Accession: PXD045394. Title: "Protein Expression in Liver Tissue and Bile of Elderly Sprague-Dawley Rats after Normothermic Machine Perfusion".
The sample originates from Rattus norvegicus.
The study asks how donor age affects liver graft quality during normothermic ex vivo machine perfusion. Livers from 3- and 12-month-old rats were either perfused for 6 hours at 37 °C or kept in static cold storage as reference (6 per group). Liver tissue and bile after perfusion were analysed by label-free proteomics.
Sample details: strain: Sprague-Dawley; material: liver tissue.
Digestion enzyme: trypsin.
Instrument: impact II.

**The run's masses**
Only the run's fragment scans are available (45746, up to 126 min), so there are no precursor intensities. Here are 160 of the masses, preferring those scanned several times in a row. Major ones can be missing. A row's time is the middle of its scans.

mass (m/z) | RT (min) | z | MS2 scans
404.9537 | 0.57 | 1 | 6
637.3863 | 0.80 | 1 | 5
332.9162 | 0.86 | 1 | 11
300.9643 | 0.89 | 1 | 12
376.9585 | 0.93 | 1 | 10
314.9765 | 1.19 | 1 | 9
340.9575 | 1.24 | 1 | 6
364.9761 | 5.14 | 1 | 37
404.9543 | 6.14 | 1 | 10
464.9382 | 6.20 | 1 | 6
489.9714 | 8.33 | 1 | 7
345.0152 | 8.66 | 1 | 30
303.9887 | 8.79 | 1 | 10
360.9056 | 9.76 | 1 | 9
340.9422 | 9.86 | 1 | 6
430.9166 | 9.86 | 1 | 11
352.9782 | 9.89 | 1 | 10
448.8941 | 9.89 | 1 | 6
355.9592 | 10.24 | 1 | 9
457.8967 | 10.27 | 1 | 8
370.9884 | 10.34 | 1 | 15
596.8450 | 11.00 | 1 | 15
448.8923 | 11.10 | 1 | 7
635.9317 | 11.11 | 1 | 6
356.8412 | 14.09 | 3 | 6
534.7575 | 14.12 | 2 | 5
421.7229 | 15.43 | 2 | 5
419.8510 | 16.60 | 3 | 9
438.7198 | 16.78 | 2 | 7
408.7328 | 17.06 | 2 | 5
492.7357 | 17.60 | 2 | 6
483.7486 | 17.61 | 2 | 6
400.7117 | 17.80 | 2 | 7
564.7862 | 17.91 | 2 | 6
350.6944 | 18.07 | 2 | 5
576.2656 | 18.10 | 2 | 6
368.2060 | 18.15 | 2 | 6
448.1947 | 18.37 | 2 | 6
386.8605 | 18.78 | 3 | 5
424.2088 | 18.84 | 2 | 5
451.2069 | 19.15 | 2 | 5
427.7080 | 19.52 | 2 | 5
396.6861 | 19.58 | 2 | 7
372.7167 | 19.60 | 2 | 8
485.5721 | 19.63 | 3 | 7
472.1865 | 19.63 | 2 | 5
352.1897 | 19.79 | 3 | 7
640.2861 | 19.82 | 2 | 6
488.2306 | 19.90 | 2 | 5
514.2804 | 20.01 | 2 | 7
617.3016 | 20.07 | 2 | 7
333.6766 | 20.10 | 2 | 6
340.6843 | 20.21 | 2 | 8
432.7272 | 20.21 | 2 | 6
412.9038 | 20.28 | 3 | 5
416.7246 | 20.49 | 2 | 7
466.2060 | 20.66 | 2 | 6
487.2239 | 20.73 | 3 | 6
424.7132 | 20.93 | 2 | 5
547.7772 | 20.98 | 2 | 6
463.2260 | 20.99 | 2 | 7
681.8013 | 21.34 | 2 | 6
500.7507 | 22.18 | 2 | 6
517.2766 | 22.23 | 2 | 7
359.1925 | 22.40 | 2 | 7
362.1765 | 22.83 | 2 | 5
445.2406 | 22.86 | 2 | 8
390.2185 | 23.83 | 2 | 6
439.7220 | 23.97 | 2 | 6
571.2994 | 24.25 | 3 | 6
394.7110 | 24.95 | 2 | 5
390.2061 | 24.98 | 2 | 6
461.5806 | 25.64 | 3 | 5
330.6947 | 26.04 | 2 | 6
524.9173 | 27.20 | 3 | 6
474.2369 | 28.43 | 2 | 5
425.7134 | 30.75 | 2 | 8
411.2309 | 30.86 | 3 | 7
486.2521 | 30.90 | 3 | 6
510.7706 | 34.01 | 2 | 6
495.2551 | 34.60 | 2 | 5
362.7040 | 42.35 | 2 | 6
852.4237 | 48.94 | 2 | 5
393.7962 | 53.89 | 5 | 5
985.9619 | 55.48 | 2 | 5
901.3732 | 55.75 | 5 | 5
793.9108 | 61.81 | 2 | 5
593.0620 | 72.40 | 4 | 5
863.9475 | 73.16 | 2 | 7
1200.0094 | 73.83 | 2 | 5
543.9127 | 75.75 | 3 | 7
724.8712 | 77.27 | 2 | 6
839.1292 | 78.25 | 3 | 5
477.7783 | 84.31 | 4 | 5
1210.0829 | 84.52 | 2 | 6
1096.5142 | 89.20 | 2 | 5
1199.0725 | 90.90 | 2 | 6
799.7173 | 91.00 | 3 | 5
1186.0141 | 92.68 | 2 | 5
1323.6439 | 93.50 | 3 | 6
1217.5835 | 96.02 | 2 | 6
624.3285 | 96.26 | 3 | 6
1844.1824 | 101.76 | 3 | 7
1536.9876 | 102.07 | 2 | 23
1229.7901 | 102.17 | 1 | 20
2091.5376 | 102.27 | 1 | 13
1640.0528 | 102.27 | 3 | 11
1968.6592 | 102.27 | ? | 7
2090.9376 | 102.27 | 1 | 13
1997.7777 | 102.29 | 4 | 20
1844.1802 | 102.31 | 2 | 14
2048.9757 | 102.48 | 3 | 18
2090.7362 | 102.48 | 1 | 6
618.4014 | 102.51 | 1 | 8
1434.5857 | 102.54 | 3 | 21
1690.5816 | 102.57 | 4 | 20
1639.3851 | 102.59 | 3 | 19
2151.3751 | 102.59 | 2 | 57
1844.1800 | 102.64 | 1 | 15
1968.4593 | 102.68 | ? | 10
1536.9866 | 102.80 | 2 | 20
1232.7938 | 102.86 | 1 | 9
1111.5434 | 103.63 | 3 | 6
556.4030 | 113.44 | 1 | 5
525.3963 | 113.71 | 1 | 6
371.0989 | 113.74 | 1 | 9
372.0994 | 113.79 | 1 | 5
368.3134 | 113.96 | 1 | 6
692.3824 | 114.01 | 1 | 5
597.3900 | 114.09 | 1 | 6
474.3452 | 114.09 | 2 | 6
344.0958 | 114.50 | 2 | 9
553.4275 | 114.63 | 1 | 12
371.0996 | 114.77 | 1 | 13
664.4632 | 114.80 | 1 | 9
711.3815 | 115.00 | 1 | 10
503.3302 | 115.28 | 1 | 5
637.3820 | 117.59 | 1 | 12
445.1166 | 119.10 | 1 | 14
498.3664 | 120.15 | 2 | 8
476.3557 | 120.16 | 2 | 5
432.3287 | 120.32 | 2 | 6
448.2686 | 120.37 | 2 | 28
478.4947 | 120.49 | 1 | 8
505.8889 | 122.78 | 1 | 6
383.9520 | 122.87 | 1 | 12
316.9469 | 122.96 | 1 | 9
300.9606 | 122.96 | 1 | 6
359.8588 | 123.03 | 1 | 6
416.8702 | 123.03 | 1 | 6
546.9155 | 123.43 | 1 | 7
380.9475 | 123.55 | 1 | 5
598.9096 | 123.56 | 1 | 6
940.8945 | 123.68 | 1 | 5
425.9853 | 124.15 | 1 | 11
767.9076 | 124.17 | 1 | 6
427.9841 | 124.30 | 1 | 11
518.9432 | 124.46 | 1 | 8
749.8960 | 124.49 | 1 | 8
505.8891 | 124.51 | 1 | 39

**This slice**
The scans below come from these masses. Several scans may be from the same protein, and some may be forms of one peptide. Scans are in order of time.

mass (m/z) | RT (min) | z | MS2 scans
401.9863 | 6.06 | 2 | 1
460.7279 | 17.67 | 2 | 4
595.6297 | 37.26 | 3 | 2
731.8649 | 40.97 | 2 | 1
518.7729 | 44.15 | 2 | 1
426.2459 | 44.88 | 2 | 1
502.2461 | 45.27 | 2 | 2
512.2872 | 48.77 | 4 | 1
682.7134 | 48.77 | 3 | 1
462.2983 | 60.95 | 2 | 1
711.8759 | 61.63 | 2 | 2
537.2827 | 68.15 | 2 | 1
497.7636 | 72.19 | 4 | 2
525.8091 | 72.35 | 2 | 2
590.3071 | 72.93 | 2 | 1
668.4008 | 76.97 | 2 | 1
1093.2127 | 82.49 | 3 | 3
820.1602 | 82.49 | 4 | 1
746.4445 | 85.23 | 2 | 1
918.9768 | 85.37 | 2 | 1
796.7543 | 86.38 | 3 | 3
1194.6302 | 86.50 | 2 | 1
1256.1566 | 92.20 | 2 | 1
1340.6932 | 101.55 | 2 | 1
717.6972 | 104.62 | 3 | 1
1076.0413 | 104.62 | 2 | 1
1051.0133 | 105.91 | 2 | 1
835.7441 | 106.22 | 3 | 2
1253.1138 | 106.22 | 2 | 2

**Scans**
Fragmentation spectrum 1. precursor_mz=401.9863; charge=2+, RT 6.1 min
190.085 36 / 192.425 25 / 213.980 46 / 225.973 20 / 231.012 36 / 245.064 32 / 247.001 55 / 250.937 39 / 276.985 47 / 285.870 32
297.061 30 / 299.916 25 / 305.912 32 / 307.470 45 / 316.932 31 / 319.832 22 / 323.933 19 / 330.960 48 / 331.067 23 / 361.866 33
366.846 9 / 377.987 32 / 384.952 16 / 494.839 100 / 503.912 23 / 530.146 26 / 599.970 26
Peak annotations: none made
Best match: not identified

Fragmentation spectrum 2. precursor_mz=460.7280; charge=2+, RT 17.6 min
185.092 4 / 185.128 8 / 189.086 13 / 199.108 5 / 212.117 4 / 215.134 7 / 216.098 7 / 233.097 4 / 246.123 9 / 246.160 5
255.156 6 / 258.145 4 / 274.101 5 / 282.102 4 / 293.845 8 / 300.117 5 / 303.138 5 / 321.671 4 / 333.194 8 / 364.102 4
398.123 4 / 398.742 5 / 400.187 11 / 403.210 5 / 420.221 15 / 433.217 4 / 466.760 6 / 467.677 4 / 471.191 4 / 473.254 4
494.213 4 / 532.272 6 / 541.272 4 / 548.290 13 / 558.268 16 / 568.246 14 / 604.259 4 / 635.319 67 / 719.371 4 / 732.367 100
Peak annotations: 333.19 y2; 420.22 y3; 548.29 y5; 635.32 y6; 732.37 y7; 189.09 b2; 473.25 y4-H2O; 258.15 a3; 185.09 internal PS; 199.11 internal TP; 216.10 internal SGA; 400.19 internal PSGAS
Best match: STPSGASWK
Confidence in the match: almost certain, 98%
Not ruled out: n/a
Source protein: Peroxisomal bifunctional enzyme (Ehhadh, P07896)

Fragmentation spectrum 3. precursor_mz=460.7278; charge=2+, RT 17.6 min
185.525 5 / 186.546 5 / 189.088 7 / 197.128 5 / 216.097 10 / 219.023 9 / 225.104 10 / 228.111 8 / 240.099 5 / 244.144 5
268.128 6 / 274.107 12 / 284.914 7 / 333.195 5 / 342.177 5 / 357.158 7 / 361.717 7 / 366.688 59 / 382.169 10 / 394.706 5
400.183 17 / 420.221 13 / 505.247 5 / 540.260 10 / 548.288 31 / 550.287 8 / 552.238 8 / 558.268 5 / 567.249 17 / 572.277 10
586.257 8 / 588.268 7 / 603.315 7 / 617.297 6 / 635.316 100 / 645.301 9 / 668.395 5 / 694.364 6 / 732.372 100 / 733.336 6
The same precursor as scan 2 and at about the same time. The peaks in common include scan 2's b2, y2, y3, y5, y6 and y7.
Peak annotations: 333.20 y2; 420.22 y3; 548.29 y5; 635.32 y6; 732.37 y7; 366.69 y7++; 189.09 b2; 588.27 b7; 617.30 y6-H2O; 268.13 b3-H2O; 216.10 internal SGA; 400.18 internal PSGAS
Best match: STPSGASWK
Confidence in the match: almost certain, 98%
Not ruled out: n/a
Source protein: Peroxisomal bifunctional enzyme (Ehhadh, P07896)

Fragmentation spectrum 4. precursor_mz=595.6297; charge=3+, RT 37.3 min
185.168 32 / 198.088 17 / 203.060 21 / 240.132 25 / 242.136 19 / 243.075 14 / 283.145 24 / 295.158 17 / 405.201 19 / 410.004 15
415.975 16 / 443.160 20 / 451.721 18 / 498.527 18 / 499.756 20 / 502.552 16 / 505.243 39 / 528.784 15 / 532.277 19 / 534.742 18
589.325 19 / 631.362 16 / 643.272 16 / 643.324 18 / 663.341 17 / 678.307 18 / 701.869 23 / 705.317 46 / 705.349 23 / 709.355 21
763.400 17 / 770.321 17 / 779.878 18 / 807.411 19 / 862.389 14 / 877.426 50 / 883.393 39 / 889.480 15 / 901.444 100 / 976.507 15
Peak annotations: 405.20 y3; 705.32 y5; 901.44 y7
Best match: LNSQEALQPVHYEEK
Confidence in the match: about even, 45%
Not ruled out: n/a
Source protein: Amine oxidase [flavin-containing] B (Maob, P19643), if the peptide is right

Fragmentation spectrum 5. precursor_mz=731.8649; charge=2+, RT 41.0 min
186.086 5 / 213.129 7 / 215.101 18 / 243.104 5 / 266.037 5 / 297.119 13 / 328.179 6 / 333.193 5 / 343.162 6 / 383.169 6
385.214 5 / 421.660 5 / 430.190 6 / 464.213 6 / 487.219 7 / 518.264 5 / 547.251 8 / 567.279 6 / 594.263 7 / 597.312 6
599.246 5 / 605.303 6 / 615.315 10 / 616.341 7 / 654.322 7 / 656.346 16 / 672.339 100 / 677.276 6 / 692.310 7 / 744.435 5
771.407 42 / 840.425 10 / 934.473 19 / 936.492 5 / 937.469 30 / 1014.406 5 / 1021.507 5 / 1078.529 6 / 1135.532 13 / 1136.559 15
Peak annotations: 518.26 y4; 615.32 y5; 672.34 y6; 771.41 y7; 934.47 y8; 1021.51 y9; 1078.53 y10; 1135.53 y11; 215.10 b2; 328.18 b3; 385.21 b4; 692.31 b7; 597.31 y5-H2O; 654.32 y6-H2O; 343.16 internal DLGG
Best match: VDLGGSYVGPTQNR
Confidence in the match: almost certain, 99%
Not ruled out: n/a
Source protein: Amine oxidase [flavin-containing] B (Maob, P19643)

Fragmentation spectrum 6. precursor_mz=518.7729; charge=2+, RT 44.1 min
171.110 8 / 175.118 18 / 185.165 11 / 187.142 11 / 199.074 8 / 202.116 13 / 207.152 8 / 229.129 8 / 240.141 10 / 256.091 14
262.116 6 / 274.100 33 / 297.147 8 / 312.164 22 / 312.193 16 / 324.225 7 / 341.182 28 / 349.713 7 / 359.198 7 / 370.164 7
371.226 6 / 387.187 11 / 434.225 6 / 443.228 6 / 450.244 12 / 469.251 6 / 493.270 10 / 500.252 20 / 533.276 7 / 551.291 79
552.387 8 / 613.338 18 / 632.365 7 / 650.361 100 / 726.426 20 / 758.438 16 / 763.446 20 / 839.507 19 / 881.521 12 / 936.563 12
Peak annotations: 175.12 y1; 450.24 y3; 551.29 y4; 650.36 y5; 763.45 y6; 274.10 b3; 387.19 b4; 533.28 y4-H2O; 256.09 b3-H2O
Best match: GDTLVTQFR
Confidence in the match: almost certain, 99%
Not ruled out: n/a
Source protein: Cadherin-related family member 5 (Cdhr5, Q9JIK1)

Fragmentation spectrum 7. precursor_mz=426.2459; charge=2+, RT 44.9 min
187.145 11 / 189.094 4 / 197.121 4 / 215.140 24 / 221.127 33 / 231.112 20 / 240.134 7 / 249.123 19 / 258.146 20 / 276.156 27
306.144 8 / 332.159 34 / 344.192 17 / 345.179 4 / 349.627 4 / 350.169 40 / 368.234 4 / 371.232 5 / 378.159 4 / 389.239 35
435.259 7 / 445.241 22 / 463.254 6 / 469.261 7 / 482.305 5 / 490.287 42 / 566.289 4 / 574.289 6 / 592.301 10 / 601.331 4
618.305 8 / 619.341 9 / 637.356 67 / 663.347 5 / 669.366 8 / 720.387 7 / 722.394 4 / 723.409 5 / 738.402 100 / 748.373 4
Peak annotations: 276.16 y2; 389.24 y3; 490.29 y4; 637.36 y5; 738.40 y6; 215.14 b2; 463.25 b4; 258.15 y2-H2O; 371.23 y3-H2O; 619.34 y5-H2O; 720.39 y6-H2O; 445.24 b4-H2O; 187.15 a2; 435.26 a4; 221.13 internal TF-CO; 231.11 internal TF-H2O; 249.12 internal TF; 332.16 internal TFT-H2O; 350.17 internal TFT
Best match: ITFTLEK
Confidence in the match: almost certain, 99%
Not ruled out: n/a
Source protein: Peroxisomal bifunctional enzyme (Ehhadh, P07896)

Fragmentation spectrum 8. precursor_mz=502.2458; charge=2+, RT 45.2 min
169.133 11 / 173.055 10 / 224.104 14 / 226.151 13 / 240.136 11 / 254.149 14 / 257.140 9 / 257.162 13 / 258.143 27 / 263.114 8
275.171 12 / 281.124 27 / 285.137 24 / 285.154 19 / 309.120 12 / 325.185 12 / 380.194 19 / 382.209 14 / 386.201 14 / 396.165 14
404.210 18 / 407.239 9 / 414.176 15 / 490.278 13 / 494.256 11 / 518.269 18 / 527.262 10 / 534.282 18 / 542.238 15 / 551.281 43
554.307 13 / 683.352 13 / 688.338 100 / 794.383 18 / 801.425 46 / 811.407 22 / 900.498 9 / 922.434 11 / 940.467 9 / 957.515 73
Peak annotations: 494.26 y4; 258.14 y2-H2O
Best match: QYAFFAEK
Confidence in the match: about even, 50%
Not ruled out: n/a
Source protein: Peroxisomal bifunctional enzyme (Ehhadh, P07896), if the peptide is right

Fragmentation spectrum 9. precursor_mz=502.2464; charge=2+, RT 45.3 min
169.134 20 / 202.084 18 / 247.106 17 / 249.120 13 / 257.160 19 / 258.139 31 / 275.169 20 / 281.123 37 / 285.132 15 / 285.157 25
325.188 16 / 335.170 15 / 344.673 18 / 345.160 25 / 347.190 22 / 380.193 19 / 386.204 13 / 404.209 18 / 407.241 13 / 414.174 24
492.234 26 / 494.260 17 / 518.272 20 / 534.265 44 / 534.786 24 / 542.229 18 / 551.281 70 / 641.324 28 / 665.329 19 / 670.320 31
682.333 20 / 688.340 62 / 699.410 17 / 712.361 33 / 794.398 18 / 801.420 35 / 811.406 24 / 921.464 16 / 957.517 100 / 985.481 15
Peak annotations: 347.19 y3; 494.26 y4; 641.32 y5; 712.36 y6; 345.16 b3-H2O; 492.23 b4-H2O; 335.17 a3
Best match: QYAFFAEK
Confidence in the match: almost certain, 99%
Not ruled out: n/a
Source protein: Peroxisomal bifunctional enzyme (Ehhadh, P07896)

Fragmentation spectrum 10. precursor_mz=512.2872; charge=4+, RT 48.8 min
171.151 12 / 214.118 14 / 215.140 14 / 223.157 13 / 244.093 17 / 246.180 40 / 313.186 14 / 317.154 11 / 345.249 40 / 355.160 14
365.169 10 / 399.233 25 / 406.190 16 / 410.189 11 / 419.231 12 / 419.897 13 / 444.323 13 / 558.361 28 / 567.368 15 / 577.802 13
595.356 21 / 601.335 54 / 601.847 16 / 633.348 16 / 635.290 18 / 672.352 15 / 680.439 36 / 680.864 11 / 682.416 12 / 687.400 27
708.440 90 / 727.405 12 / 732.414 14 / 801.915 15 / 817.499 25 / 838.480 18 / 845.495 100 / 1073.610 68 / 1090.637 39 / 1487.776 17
Peak annotations: 246.18 y2; 345.25 y3; 444.32 y4; 558.36 y5; 687.40 y6; 399.23 b3; 595.36 b5; 708.44 b6; 845.50 b7; 1073.61 b9; 601.34 b10++; 801.92 b14++; 727.41 y7-NH3; 215.14 a2; 817.50 a7; 214.12 internal NV; 244.09 internal DQ; 313.19 internal NVV
Best match: LERPVIHIDQTGENVVVK
Confidence in the match: almost certain, 99%
Not ruled out: n/a
Source protein: Amine oxidase [flavin-containing] B (Maob, P19643)

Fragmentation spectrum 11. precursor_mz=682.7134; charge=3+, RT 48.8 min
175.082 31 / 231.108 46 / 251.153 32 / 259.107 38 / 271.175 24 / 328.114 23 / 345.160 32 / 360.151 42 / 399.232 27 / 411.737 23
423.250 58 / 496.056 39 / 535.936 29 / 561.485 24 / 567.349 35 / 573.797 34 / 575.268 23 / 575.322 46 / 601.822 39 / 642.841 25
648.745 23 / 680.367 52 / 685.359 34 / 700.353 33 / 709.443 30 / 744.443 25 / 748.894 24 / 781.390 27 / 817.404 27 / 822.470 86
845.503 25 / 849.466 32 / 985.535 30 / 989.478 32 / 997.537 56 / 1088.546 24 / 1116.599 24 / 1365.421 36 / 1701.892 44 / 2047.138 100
Peak annotations: 1088.55 y10; 399.23 b3; 423.25 b7++; 680.37 b12++; 1701.89 b15
Best match: LERPVIHIDQTGENVVVK
Confidence in the match: highly likely, 90%
Not ruled out: n/a
Source protein: Amine oxidase [flavin-containing] B (Maob, P19643)

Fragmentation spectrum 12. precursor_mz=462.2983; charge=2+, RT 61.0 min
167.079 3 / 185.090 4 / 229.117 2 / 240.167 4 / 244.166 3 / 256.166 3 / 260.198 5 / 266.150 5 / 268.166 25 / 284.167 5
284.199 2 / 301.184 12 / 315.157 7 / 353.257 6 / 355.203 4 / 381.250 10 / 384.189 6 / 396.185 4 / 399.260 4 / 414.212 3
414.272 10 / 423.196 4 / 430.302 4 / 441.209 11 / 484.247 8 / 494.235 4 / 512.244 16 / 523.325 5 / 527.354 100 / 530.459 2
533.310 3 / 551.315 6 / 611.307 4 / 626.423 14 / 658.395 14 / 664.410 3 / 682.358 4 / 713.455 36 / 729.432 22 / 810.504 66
Peak annotations: 260.20 y2; 430.30 y4; 527.35 y5; 626.42 y6; 713.46 y7; 810.50 y8; 551.32 b6; 664.41 b7; 533.31 b6-H2O; 523.33 a6; 268.17 internal PGL; 284.20 internal GLL; 381.25 internal PGLL
Best match: LPSVPGLLK
Confidence in the match: almost certain, 99%
Not ruled out: n/a
Source protein: Amine oxidase [flavin-containing] B (Maob, P19643) (or a close relative)

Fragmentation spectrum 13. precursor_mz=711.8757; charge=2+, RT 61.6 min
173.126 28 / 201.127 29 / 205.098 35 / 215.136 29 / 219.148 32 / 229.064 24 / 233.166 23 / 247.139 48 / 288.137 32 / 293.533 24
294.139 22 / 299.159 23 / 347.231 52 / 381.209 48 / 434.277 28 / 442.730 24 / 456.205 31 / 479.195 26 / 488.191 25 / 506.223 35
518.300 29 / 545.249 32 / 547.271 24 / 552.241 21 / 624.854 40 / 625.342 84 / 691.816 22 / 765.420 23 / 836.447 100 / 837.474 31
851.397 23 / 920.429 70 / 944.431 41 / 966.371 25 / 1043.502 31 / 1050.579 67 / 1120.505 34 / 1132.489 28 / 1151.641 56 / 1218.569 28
Peak annotations: 347.23 y3; 765.42 y7; 836.45 y8; 1050.58 y10; 1151.64 y11; 624.85 y12++; 456.21 b5-H2O
Best match: SSPTTIATVMSLSK
Confidence in the match: highly likely, 90%
Not ruled out: n/a
Source protein: Peroxisomal bifunctional enzyme (Ehhadh, P07896)

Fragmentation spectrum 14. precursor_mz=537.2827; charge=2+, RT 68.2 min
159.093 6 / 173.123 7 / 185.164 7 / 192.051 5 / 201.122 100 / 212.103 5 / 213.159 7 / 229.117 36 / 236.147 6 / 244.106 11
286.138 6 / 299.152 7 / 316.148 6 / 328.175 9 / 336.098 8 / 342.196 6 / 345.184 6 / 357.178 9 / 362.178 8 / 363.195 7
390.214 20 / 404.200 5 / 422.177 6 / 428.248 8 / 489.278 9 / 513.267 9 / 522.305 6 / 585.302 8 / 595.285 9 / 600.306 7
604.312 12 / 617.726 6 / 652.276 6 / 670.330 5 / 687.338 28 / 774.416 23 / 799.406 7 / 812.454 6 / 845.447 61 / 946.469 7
Peak annotations: 390.21 y3; 489.28 y4; 604.31 y5; 774.42 y7; 845.45 y8; 229.12 b2; 357.18 b4; 201.12 a2; 244.11 internal GW; 286.14 internal GLD; 159.09 immonium W
Best match: DLAGLDVGWK
Confidence in the match: almost certain, 99%
Not ruled out: n/a
Source protein: Peroxisomal bifunctional enzyme (Ehhadh, P07896)

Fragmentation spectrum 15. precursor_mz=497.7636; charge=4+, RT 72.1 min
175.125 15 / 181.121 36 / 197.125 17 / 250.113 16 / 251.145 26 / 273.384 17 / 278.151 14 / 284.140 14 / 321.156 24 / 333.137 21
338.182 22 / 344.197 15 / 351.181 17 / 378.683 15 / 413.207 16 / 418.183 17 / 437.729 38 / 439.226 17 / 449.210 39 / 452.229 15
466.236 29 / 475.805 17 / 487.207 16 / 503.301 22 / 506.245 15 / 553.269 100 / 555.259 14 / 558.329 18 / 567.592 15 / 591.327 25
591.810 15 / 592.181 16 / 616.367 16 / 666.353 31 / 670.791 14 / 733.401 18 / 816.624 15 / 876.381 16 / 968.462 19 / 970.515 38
Peak annotations: 338.18 y2; 466.24 y3; 553.27 y4; 666.35 y5; 251.15 b2; 591.33 b5; 437.73 b7++; 321.16 y2-NH3; 449.21 y3-NH3; 181.12 b3-H2O++; 970.52 b8-NH3; 284.14 internal PW
Best match: IHKPDPWLSTFLSQYR
Confidence in the match: highly likely, 90%
Not ruled out: n/a
Source protein: Peroxisomal bifunctional enzyme (Ehhadh, P07896)

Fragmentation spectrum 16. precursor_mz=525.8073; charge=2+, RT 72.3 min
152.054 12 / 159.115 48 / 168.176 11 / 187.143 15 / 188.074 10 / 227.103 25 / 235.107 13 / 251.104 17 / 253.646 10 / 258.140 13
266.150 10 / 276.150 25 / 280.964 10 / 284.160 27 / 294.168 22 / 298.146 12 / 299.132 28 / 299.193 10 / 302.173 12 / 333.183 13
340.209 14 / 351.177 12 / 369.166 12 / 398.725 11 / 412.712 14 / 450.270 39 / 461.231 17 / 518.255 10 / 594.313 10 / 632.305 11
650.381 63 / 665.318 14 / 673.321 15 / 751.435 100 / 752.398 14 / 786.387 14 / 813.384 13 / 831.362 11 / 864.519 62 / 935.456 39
Peak annotations: 450.27 y4; 650.38 y6; 751.44 y7; 864.52 y8; 159.12 a2; 284.16 internal ITS-H2O; 302.17 internal ITS
Best match: SVITSIFGVK
Confidence in the match: highly likely, 90%
Not ruled out: n/a
Source protein: Isoleucine--tRNA ligase, cytoplasmic (Iars1, F1LS86)

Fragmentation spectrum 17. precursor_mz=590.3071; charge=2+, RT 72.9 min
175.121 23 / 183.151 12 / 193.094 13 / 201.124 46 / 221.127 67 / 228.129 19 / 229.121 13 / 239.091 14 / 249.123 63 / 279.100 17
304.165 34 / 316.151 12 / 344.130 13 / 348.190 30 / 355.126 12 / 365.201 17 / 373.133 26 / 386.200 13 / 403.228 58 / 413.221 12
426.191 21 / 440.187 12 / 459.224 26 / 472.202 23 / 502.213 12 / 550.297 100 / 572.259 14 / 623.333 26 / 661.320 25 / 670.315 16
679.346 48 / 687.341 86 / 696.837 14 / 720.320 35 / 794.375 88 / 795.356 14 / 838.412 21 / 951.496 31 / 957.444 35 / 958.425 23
Peak annotations: 175.12 y1; 623.33 y4; 838.41 y6; 951.50 y7; 229.12 b2; 201.12 a2
Best match: DILTNWYVR
Confidence in the match: about even, 50%
Not ruled out: n/a
Source protein: Isoleucine--tRNA ligase, cytoplasmic (Iars1, F1LS86), if the peptide is right

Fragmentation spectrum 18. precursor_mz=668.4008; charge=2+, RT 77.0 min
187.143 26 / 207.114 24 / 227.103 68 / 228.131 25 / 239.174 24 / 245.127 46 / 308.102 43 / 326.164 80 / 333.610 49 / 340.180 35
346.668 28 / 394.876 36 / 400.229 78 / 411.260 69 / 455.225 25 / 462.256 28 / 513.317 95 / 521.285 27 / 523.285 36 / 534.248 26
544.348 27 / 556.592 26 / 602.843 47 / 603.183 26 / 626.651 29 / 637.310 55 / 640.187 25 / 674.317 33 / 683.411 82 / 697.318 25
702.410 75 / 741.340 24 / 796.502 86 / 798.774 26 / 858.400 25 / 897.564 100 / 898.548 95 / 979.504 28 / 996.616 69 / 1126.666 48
Peak annotations: 400.23 y4; 513.32 y5; 683.41 y7; 796.50 y8; 897.56 y9; 996.62 y10
Best match: LPEVTLGILPGAR
Confidence in the match: almost certain, 99%
Not ruled out: n/a
Source protein: Peroxisomal bifunctional enzyme (Ehhadh, P07896)

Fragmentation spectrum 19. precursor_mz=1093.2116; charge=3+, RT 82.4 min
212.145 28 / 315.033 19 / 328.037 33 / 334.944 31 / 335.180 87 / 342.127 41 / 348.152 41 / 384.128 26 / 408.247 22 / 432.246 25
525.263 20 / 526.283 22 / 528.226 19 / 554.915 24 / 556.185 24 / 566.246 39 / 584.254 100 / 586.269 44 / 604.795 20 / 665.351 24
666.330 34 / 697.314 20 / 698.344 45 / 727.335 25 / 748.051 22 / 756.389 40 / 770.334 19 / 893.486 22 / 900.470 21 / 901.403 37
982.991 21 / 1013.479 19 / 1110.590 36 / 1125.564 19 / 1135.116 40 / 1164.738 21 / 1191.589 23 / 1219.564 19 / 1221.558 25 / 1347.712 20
Peak annotations: 665.35 y5; 1347.71 y23++; 584.25 b5; 1125.56 y20-NH3++; 566.25 b5-H2O; 1219.56 b10-H2O
Best match: IPEDEIWQPEPESVDVPARPITNTFLER
Confidence in the match: about even, 60%
Not ruled out: n/a
Source protein: Amine oxidase [flavin-containing] B (Maob, P19643), if the peptide is right

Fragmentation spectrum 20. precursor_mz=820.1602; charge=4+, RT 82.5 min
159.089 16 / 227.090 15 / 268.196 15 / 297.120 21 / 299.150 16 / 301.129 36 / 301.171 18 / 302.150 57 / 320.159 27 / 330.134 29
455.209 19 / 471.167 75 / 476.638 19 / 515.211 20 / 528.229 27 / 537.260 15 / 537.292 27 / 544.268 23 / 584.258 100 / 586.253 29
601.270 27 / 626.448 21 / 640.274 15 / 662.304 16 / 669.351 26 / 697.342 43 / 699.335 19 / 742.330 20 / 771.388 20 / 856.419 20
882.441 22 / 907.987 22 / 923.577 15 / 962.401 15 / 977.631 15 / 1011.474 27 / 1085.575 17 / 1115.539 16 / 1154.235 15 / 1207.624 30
Peak annotations: 907.99 y16++; 1085.58 y19++; 455.21 b4; 584.26 b5; 697.34 b6; 1011.47 b8; 537.29 y9-NH3++; 528.23 internal PESVD; 159.09 immonium W
Best match: IPEDEIWQPEPESVDVPARPITNTFLER
Confidence in the match: about even, 60%
Not ruled out: n/a
Source protein: Amine oxidase [flavin-containing] B (Maob, P19643), if the peptide is right

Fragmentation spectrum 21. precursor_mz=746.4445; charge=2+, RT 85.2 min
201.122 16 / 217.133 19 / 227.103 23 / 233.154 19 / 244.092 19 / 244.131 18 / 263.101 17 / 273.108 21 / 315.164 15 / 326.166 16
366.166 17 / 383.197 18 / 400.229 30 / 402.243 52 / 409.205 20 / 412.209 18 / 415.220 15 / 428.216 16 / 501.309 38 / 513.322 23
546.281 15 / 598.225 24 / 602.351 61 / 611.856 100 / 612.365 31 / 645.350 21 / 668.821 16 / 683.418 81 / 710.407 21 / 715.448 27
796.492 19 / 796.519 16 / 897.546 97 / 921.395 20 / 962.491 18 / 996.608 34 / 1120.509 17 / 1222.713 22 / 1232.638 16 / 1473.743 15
Against scan 18, the neutral mass is about 156.09 Da heavier. The peaks in common include scan 18's y4, y5, y7, y8, y9 and y10.
Peak annotations: 400.23 y4; 513.32 y5; 683.42 y7; 796.49 y8; 897.55 y9; 996.61 y10; 1222.71 y12; 611.86 y12++; 383.20 y4-NH3
Best match: VGLPEVTLGILPGAR
Confidence in the match: almost certain, 99%
Not ruled out: n/a
Source protein: Peroxisomal bifunctional enzyme (Ehhadh, P07896)

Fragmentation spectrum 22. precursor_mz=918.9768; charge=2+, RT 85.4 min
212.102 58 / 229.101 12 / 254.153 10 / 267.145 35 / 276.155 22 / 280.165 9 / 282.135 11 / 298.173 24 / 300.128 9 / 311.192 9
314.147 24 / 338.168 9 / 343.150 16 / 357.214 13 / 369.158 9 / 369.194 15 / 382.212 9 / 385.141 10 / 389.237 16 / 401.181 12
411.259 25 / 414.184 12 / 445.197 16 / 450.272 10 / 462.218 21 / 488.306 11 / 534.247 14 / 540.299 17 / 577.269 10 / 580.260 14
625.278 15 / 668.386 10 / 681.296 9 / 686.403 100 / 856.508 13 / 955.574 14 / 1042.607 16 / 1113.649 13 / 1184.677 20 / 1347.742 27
Peak annotations: 276.16 y2; 389.24 y3; 488.31 y4; 686.40 y6; 856.51 y8; 955.57 y9; 1042.61 y10; 1113.65 y11; 1184.68 y12; 1347.74 y13; 212.10 b3; 668.39 y6-H2O; 280.17 internal PTV-H2O; 298.17 internal PTV; 411.26 internal LPTV; 540.30 internal PTVLE
Best match: GGPMFYAASVGLPTVLEK
Confidence in the match: almost certain, 99%
Not ruled out: n/a
Source protein: Peroxisomal bifunctional enzyme (Ehhadh, P07896)

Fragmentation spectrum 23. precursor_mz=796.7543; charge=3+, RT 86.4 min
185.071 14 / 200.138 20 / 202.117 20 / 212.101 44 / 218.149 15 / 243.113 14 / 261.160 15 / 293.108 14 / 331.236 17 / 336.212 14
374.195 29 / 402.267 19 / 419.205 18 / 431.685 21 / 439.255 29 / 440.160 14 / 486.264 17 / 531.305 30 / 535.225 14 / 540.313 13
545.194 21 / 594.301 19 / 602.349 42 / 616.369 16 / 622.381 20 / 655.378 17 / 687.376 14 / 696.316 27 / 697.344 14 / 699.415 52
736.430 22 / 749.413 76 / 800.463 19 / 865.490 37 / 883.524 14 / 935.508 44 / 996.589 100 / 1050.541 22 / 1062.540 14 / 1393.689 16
Peak annotations: 218.15 y2; 331.24 y3; 402.27 y4; 531.31 y5; 602.35 y6; 749.41 y7; 935.51 y9; 1050.54 y10; 261.16 b2; 699.42 b6; 996.59 b9; 200.14 y2-H2O; 486.26 b4-NH3; 865.49 b8-H2O; 212.10 internal PN
Best match: IFNKPVPSLPNMDSVFAEAIAK
Confidence in the match: almost certain, 99%
Not ruled out: n/a
Source protein: Peroxisomal bifunctional enzyme (Ehhadh, P07896)

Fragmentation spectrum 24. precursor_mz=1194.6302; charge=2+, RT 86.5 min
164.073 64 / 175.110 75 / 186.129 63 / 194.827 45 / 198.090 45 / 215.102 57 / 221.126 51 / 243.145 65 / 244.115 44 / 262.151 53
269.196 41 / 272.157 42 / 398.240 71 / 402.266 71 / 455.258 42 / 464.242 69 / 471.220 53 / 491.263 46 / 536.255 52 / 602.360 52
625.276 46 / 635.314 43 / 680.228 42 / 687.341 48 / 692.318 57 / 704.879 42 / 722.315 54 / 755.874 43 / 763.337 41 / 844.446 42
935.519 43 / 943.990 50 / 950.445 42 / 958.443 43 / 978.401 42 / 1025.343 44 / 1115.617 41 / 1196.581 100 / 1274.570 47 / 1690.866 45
Same neutral mass as scan 23, in a different charge state and at about the same time. Shared peaks include scan 23's y4, y6 and y9.
Peak annotations: 402.27 y4; 602.36 y6; 935.52 y9; 243.15 b2-H2O
Best match: IFNKPVPSLPNMDSVFAEAIAK
Confidence in the match: about even, 60%
Not ruled out: n/a
Source protein: Peroxisomal bifunctional enzyme (Ehhadh, P07896), if the peptide is right

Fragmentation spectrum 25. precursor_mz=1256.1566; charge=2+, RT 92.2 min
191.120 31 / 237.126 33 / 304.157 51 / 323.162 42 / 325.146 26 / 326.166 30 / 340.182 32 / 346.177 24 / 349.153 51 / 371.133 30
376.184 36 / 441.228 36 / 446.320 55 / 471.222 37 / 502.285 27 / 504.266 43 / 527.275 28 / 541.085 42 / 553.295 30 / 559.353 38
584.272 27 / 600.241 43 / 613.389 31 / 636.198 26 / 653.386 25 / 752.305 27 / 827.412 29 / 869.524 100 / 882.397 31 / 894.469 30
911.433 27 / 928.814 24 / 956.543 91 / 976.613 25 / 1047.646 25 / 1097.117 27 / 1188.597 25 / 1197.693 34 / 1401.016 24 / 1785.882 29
Peak annotations: 559.35 y5; 869.52 y9; 956.54 y10; 1197.69 y13; 827.41 b8
Best match: VTASEPLETLGSEGALSPGGVASLLR
Confidence in the match: about even, 60%
Not ruled out: n/a
Source protein: Complement C4 (C4, P08649), if the peptide is right

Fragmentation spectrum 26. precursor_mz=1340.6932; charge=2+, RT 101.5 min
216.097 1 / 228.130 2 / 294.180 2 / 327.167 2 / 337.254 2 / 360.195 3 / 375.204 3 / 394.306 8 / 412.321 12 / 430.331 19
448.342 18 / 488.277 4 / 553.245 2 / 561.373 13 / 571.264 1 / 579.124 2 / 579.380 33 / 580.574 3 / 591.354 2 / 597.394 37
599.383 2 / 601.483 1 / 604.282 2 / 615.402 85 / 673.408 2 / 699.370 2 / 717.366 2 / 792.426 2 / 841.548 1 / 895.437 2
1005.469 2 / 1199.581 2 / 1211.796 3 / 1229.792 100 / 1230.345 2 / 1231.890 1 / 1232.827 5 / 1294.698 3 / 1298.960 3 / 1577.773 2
Peak annotations: 1199.58 y10; 228.13 b2; 375.20 b3; 488.28 b4
Best match: NIFILGDPQLSVIALGSNDFDIYR
Confidence in the match: about even, 60%
Not ruled out: n/a
Source protein: Sphingosine-1-phosphate lyase 1 (Sgpl1, Q8CHN6), if the peptide is right

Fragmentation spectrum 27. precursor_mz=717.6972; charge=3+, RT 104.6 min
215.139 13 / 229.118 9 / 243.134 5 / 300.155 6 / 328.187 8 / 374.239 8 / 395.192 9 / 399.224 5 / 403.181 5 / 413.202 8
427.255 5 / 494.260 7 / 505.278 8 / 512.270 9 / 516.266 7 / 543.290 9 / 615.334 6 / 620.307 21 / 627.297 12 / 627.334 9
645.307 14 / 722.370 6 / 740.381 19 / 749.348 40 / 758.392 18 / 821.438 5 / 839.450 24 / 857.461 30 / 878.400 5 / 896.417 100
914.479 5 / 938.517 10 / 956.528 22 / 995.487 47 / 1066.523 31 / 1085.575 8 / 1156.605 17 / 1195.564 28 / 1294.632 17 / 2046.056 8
Peak annotations: 374.24 y3; 505.28 y4; 620.31 y5; 749.35 y6; 896.42 y7; 995.49 y8; 1066.52 y9; 1195.56 y10; 1294.63 y11; 243.13 b2; 645.31 b6; 758.39 b7; 857.46 b8; 956.53 b9; 1085.58 b10; 1156.61 b11; 878.40 y7-H2O; 413.20 b4-H2O; 512.27 b5-H2O; 627.30 b6-H2O; 740.38 b7-H2O; 839.45 b8-H2O; 938.52 b9-H2O; 215.14 a2; 229.12 internal DL; 300.16 internal VEA; 328.19 internal VDL; 399.22 internal VVEA; 403.18 internal STVD; 427.26 internal VDLV
Best match: ELSTVDLVVEAVFEDMNLK
Confidence in the match: almost certain, 99%
Not ruled out: n/a
Source protein: Peroxisomal bifunctional enzyme (Ehhadh, P07896)

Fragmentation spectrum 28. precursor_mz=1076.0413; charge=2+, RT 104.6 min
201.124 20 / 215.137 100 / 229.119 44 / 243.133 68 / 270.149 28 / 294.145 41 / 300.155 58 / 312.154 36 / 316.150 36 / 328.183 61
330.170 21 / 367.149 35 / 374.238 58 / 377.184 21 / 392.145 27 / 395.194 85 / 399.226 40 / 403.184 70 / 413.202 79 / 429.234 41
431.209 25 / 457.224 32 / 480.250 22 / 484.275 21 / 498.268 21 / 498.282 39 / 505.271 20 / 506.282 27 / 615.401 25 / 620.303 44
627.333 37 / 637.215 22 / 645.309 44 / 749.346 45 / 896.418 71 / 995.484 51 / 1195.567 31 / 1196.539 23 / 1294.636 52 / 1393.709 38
The same neutral mass as scan 27, in a different charge state and at about the same time. The peaks in common include scan 27's y3, y4, y5, y6, y7, y8, y10 and y11.
Peak annotations: 374.24 y3; 505.27 y4; 620.30 y5; 749.35 y6; 896.42 y7; 995.48 y8; 1195.57 y10; 1294.64 y11; 1393.71 y12; 243.13 b2; 330.17 b3; 431.21 b4; 645.31 b6; 312.15 b3-H2O; 413.20 b4-H2O; 215.14 a2; 201.12 internal LS; 229.12 internal DL; 300.16 internal VEA; 316.15 internal TVD; 328.18 internal VDL; 392.15 internal FED; 399.23 internal VVEA; 403.18 internal STVD; 429.23 internal TVDL
Best match: ELSTVDLVVEAVFEDMNLK
Confidence in the match: almost certain, 99%
Not ruled out: n/a
Source protein: Peroxisomal bifunctional enzyme (Ehhadh, P07896)

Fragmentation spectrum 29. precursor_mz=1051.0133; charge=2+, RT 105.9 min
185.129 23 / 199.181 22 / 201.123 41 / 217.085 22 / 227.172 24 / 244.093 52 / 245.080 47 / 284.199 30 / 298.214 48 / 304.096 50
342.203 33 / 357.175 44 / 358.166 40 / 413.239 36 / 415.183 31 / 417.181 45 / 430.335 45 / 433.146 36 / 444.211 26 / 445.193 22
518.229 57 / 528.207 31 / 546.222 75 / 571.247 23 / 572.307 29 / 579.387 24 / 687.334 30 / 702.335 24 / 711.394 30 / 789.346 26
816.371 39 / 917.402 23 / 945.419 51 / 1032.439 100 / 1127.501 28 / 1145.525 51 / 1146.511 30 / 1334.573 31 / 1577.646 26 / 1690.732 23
Peak annotations: 1032.44 y8; 1145.53 y9; 227.17 b2; 711.39 b7; 1127.50 y9-H2O; 199.18 a2
Best match: LLQGGIETGSITEM(ox)FGEFR
Confidence in the match: about even, 60%
Not ruled out: n/a
Source protein: DNA repair protein RAD51 homolog (Rad51, A6HPE0), if the peptide is right

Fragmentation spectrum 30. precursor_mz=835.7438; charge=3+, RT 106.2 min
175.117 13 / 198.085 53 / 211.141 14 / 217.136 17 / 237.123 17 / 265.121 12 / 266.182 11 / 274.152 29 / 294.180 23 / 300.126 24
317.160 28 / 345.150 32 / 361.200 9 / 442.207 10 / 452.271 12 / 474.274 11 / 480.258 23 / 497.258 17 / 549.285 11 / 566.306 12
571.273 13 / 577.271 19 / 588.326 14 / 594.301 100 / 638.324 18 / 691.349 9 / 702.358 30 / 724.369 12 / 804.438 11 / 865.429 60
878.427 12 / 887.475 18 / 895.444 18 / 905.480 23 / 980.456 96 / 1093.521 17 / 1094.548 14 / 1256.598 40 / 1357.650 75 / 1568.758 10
Peak annotations: 175.12 y1; 361.20 y2; 474.27 y3; 588.33 y4; 702.36 y5; 865.43 y6; 980.46 y7; 1093.52 y8; 1256.60 y9; 1357.65 y10; 198.09 b2; 345.15 b3; 442.21 b4; 638.32 b6; 317.16 a3; 211.14 internal PI; 294.18 internal PPV; 480.26 internal PPVW; 594.30 internal PPVWN; 691.35 internal PPVWNP
Best match: (carb)-GPFPPVWNPITYLDYNNLWR
Confidence in the match: highly likely, 85%
Not ruled out: n/a
Source protein: Amine oxidase [flavin-containing] B (Maob, P19643)

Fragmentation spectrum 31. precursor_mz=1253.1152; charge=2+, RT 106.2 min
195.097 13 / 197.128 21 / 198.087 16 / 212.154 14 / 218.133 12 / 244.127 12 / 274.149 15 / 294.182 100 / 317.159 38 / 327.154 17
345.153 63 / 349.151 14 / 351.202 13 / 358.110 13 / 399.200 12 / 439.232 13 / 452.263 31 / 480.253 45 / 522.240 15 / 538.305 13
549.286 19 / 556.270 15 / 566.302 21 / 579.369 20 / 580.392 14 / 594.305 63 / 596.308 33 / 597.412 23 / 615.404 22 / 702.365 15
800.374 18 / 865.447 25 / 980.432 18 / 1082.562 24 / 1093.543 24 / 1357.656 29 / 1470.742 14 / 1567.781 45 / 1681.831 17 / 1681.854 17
Peak annotations: 702.37 y5; 865.45 y6; 1093.54 y8; 1357.66 y10; 1470.74 y11; 1567.78 y12; 1681.83 y13; 198.09 b2; 345.15 b3; 317.16 a3; 294.18 internal PPV; 439.23 internal PFPP; 538.31 internal PFPPV; 594.31 internal PPVWN
Best match: (carb)-GPFPPVWNPITYLDYNNLWR
Confidence in the match: about even, 40%
Not ruled out: n/a
Source protein: Amine oxidase [flavin-containing] B (Maob, P19643), if the peptide is right

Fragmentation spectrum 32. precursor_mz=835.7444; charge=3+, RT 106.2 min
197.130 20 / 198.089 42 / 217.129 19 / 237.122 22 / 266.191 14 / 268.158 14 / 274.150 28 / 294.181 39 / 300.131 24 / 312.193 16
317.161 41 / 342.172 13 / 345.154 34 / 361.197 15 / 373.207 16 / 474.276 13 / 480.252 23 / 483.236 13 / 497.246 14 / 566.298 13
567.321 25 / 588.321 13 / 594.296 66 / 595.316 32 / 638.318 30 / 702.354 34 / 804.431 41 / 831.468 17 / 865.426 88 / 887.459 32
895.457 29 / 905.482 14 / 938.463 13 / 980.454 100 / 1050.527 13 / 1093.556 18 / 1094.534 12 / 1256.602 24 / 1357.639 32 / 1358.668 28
Same precursor as scan 30 and at about the same time. Recurring here: scan 30's y2, y3, y4, y5, y6, y7, y9 and y10.
Peak annotations: 361.20 y2; 474.28 y3; 588.32 y4; 702.35 y5; 865.43 y6; 980.45 y7; 1093.56 y8; 1256.60 y9; 1357.64 y10; 198.09 b2; 345.15 b3; 638.32 b6; 938.46 b8; 317.16 a3; 197.13 internal PV; 294.18 internal PPV; 497.25 internal PVWN
Best match: (carb)-GPFPPVWNPITYLDYNNLWR
Confidence in the match: highly likely, 85%
Not ruled out: n/a
Source protein: Amine oxidase [flavin-containing] B (Maob, P19643)

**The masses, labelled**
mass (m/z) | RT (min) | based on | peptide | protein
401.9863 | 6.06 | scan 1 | unknown | -
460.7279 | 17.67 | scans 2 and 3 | STPSGASWK | Ehhadh
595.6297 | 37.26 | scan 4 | LNSQEALQPVHYEEK (only a guess) | Maob, if the peptide is right
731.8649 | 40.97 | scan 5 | VDLGGSYVGPTQNR | Maob
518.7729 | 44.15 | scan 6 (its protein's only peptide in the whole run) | GDTLVTQFR | Cdhr5 (rests on one peptide)
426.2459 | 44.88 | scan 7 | ITFTLEK | Ehhadh
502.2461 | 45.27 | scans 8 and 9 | QYAFFAEK | Ehhadh
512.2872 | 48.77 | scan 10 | LERPVIHIDQTGENVVVK | Maob
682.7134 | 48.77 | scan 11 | LERPVIHIDQTGENVVVK | Maob
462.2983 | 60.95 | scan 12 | LPSVPGLLK | Maob (or a close relative)
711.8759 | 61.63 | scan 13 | SSPTTIATVMSLSK | Ehhadh
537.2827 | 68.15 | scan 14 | DLAGLDVGWK | Ehhadh
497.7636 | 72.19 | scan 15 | IHKPDPWLSTFLSQYR | Ehhadh
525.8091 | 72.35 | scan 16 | SVITSIFGVK | Iars1
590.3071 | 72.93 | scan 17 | DILTNWYVR (uncertain) | Iars1, if the peptide is right
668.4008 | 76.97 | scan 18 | LPEVTLGILPGAR | Ehhadh
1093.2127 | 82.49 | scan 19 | IPEDEIWQPEPESVDVPARPITNTFLER (uncertain) | Maob, if the peptide is right
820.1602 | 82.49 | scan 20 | IPEDEIWQPEPESVDVPARPITNTFLER (uncertain) | Maob, if the peptide is right
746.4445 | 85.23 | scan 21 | VGLPEVTLGILPGAR | Ehhadh
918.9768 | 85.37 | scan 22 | GGPMFYAASVGLPTVLEK | Ehhadh
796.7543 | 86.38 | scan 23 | IFNKPVPSLPNMDSVFAEAIAK | Ehhadh
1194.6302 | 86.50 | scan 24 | IFNKPVPSLPNMDSVFAEAIAK (uncertain) | Ehhadh, if the peptide is right
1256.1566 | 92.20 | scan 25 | VTASEPLETLGSEGALSPGGVASLLR (uncertain) | C4, if the peptide is right
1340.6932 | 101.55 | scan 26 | NIFILGDPQLSVIALGSNDFDIYR (uncertain) | Sgpl1, if the peptide is right
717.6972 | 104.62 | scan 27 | ELSTVDLVVEAVFEDMNLK | Ehhadh
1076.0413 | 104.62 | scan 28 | ELSTVDLVVEAVFEDMNLK | Ehhadh
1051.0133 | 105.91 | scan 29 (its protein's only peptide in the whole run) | LLQGGIETGSITEM(ox)FGEFR (uncertain) | Rad51, if the peptide is right (rests on one peptide)
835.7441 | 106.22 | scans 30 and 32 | (carb)-GPFPPVWNPITYLDYNNLWR | Maob
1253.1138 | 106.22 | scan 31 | (carb)-GPFPPVWNPITYLDYNNLWR (only a guess) | Maob, if the peptide is right

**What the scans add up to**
- Scans 2, 3, 7, 9, 13, 14, 15, 18, 21, 22, 23, 27 and 28: 11 peptides of Peroxisomal bifunctional enzyme (Ehhadh, P07896). These scans cover residues 119-133, 197-218, 268-275, 281-289, 339-345, 370-388, 450-463, 522-531, 588-603 and 660-677 of its 722 residues. Scans 8 and 24 may belong here too.
- Scans 5, 10, 11, 12, 30 and 32: 4 peptides of Amine oxidase [flavin-containing] B (Maob, P19643). These scans cover residues 54-67, 101-120, 231-248 and 486-494 of its 520 residues. 1 of the peptides could also come from a close relative. Scans 4, 19, 20 and 31 may belong here too.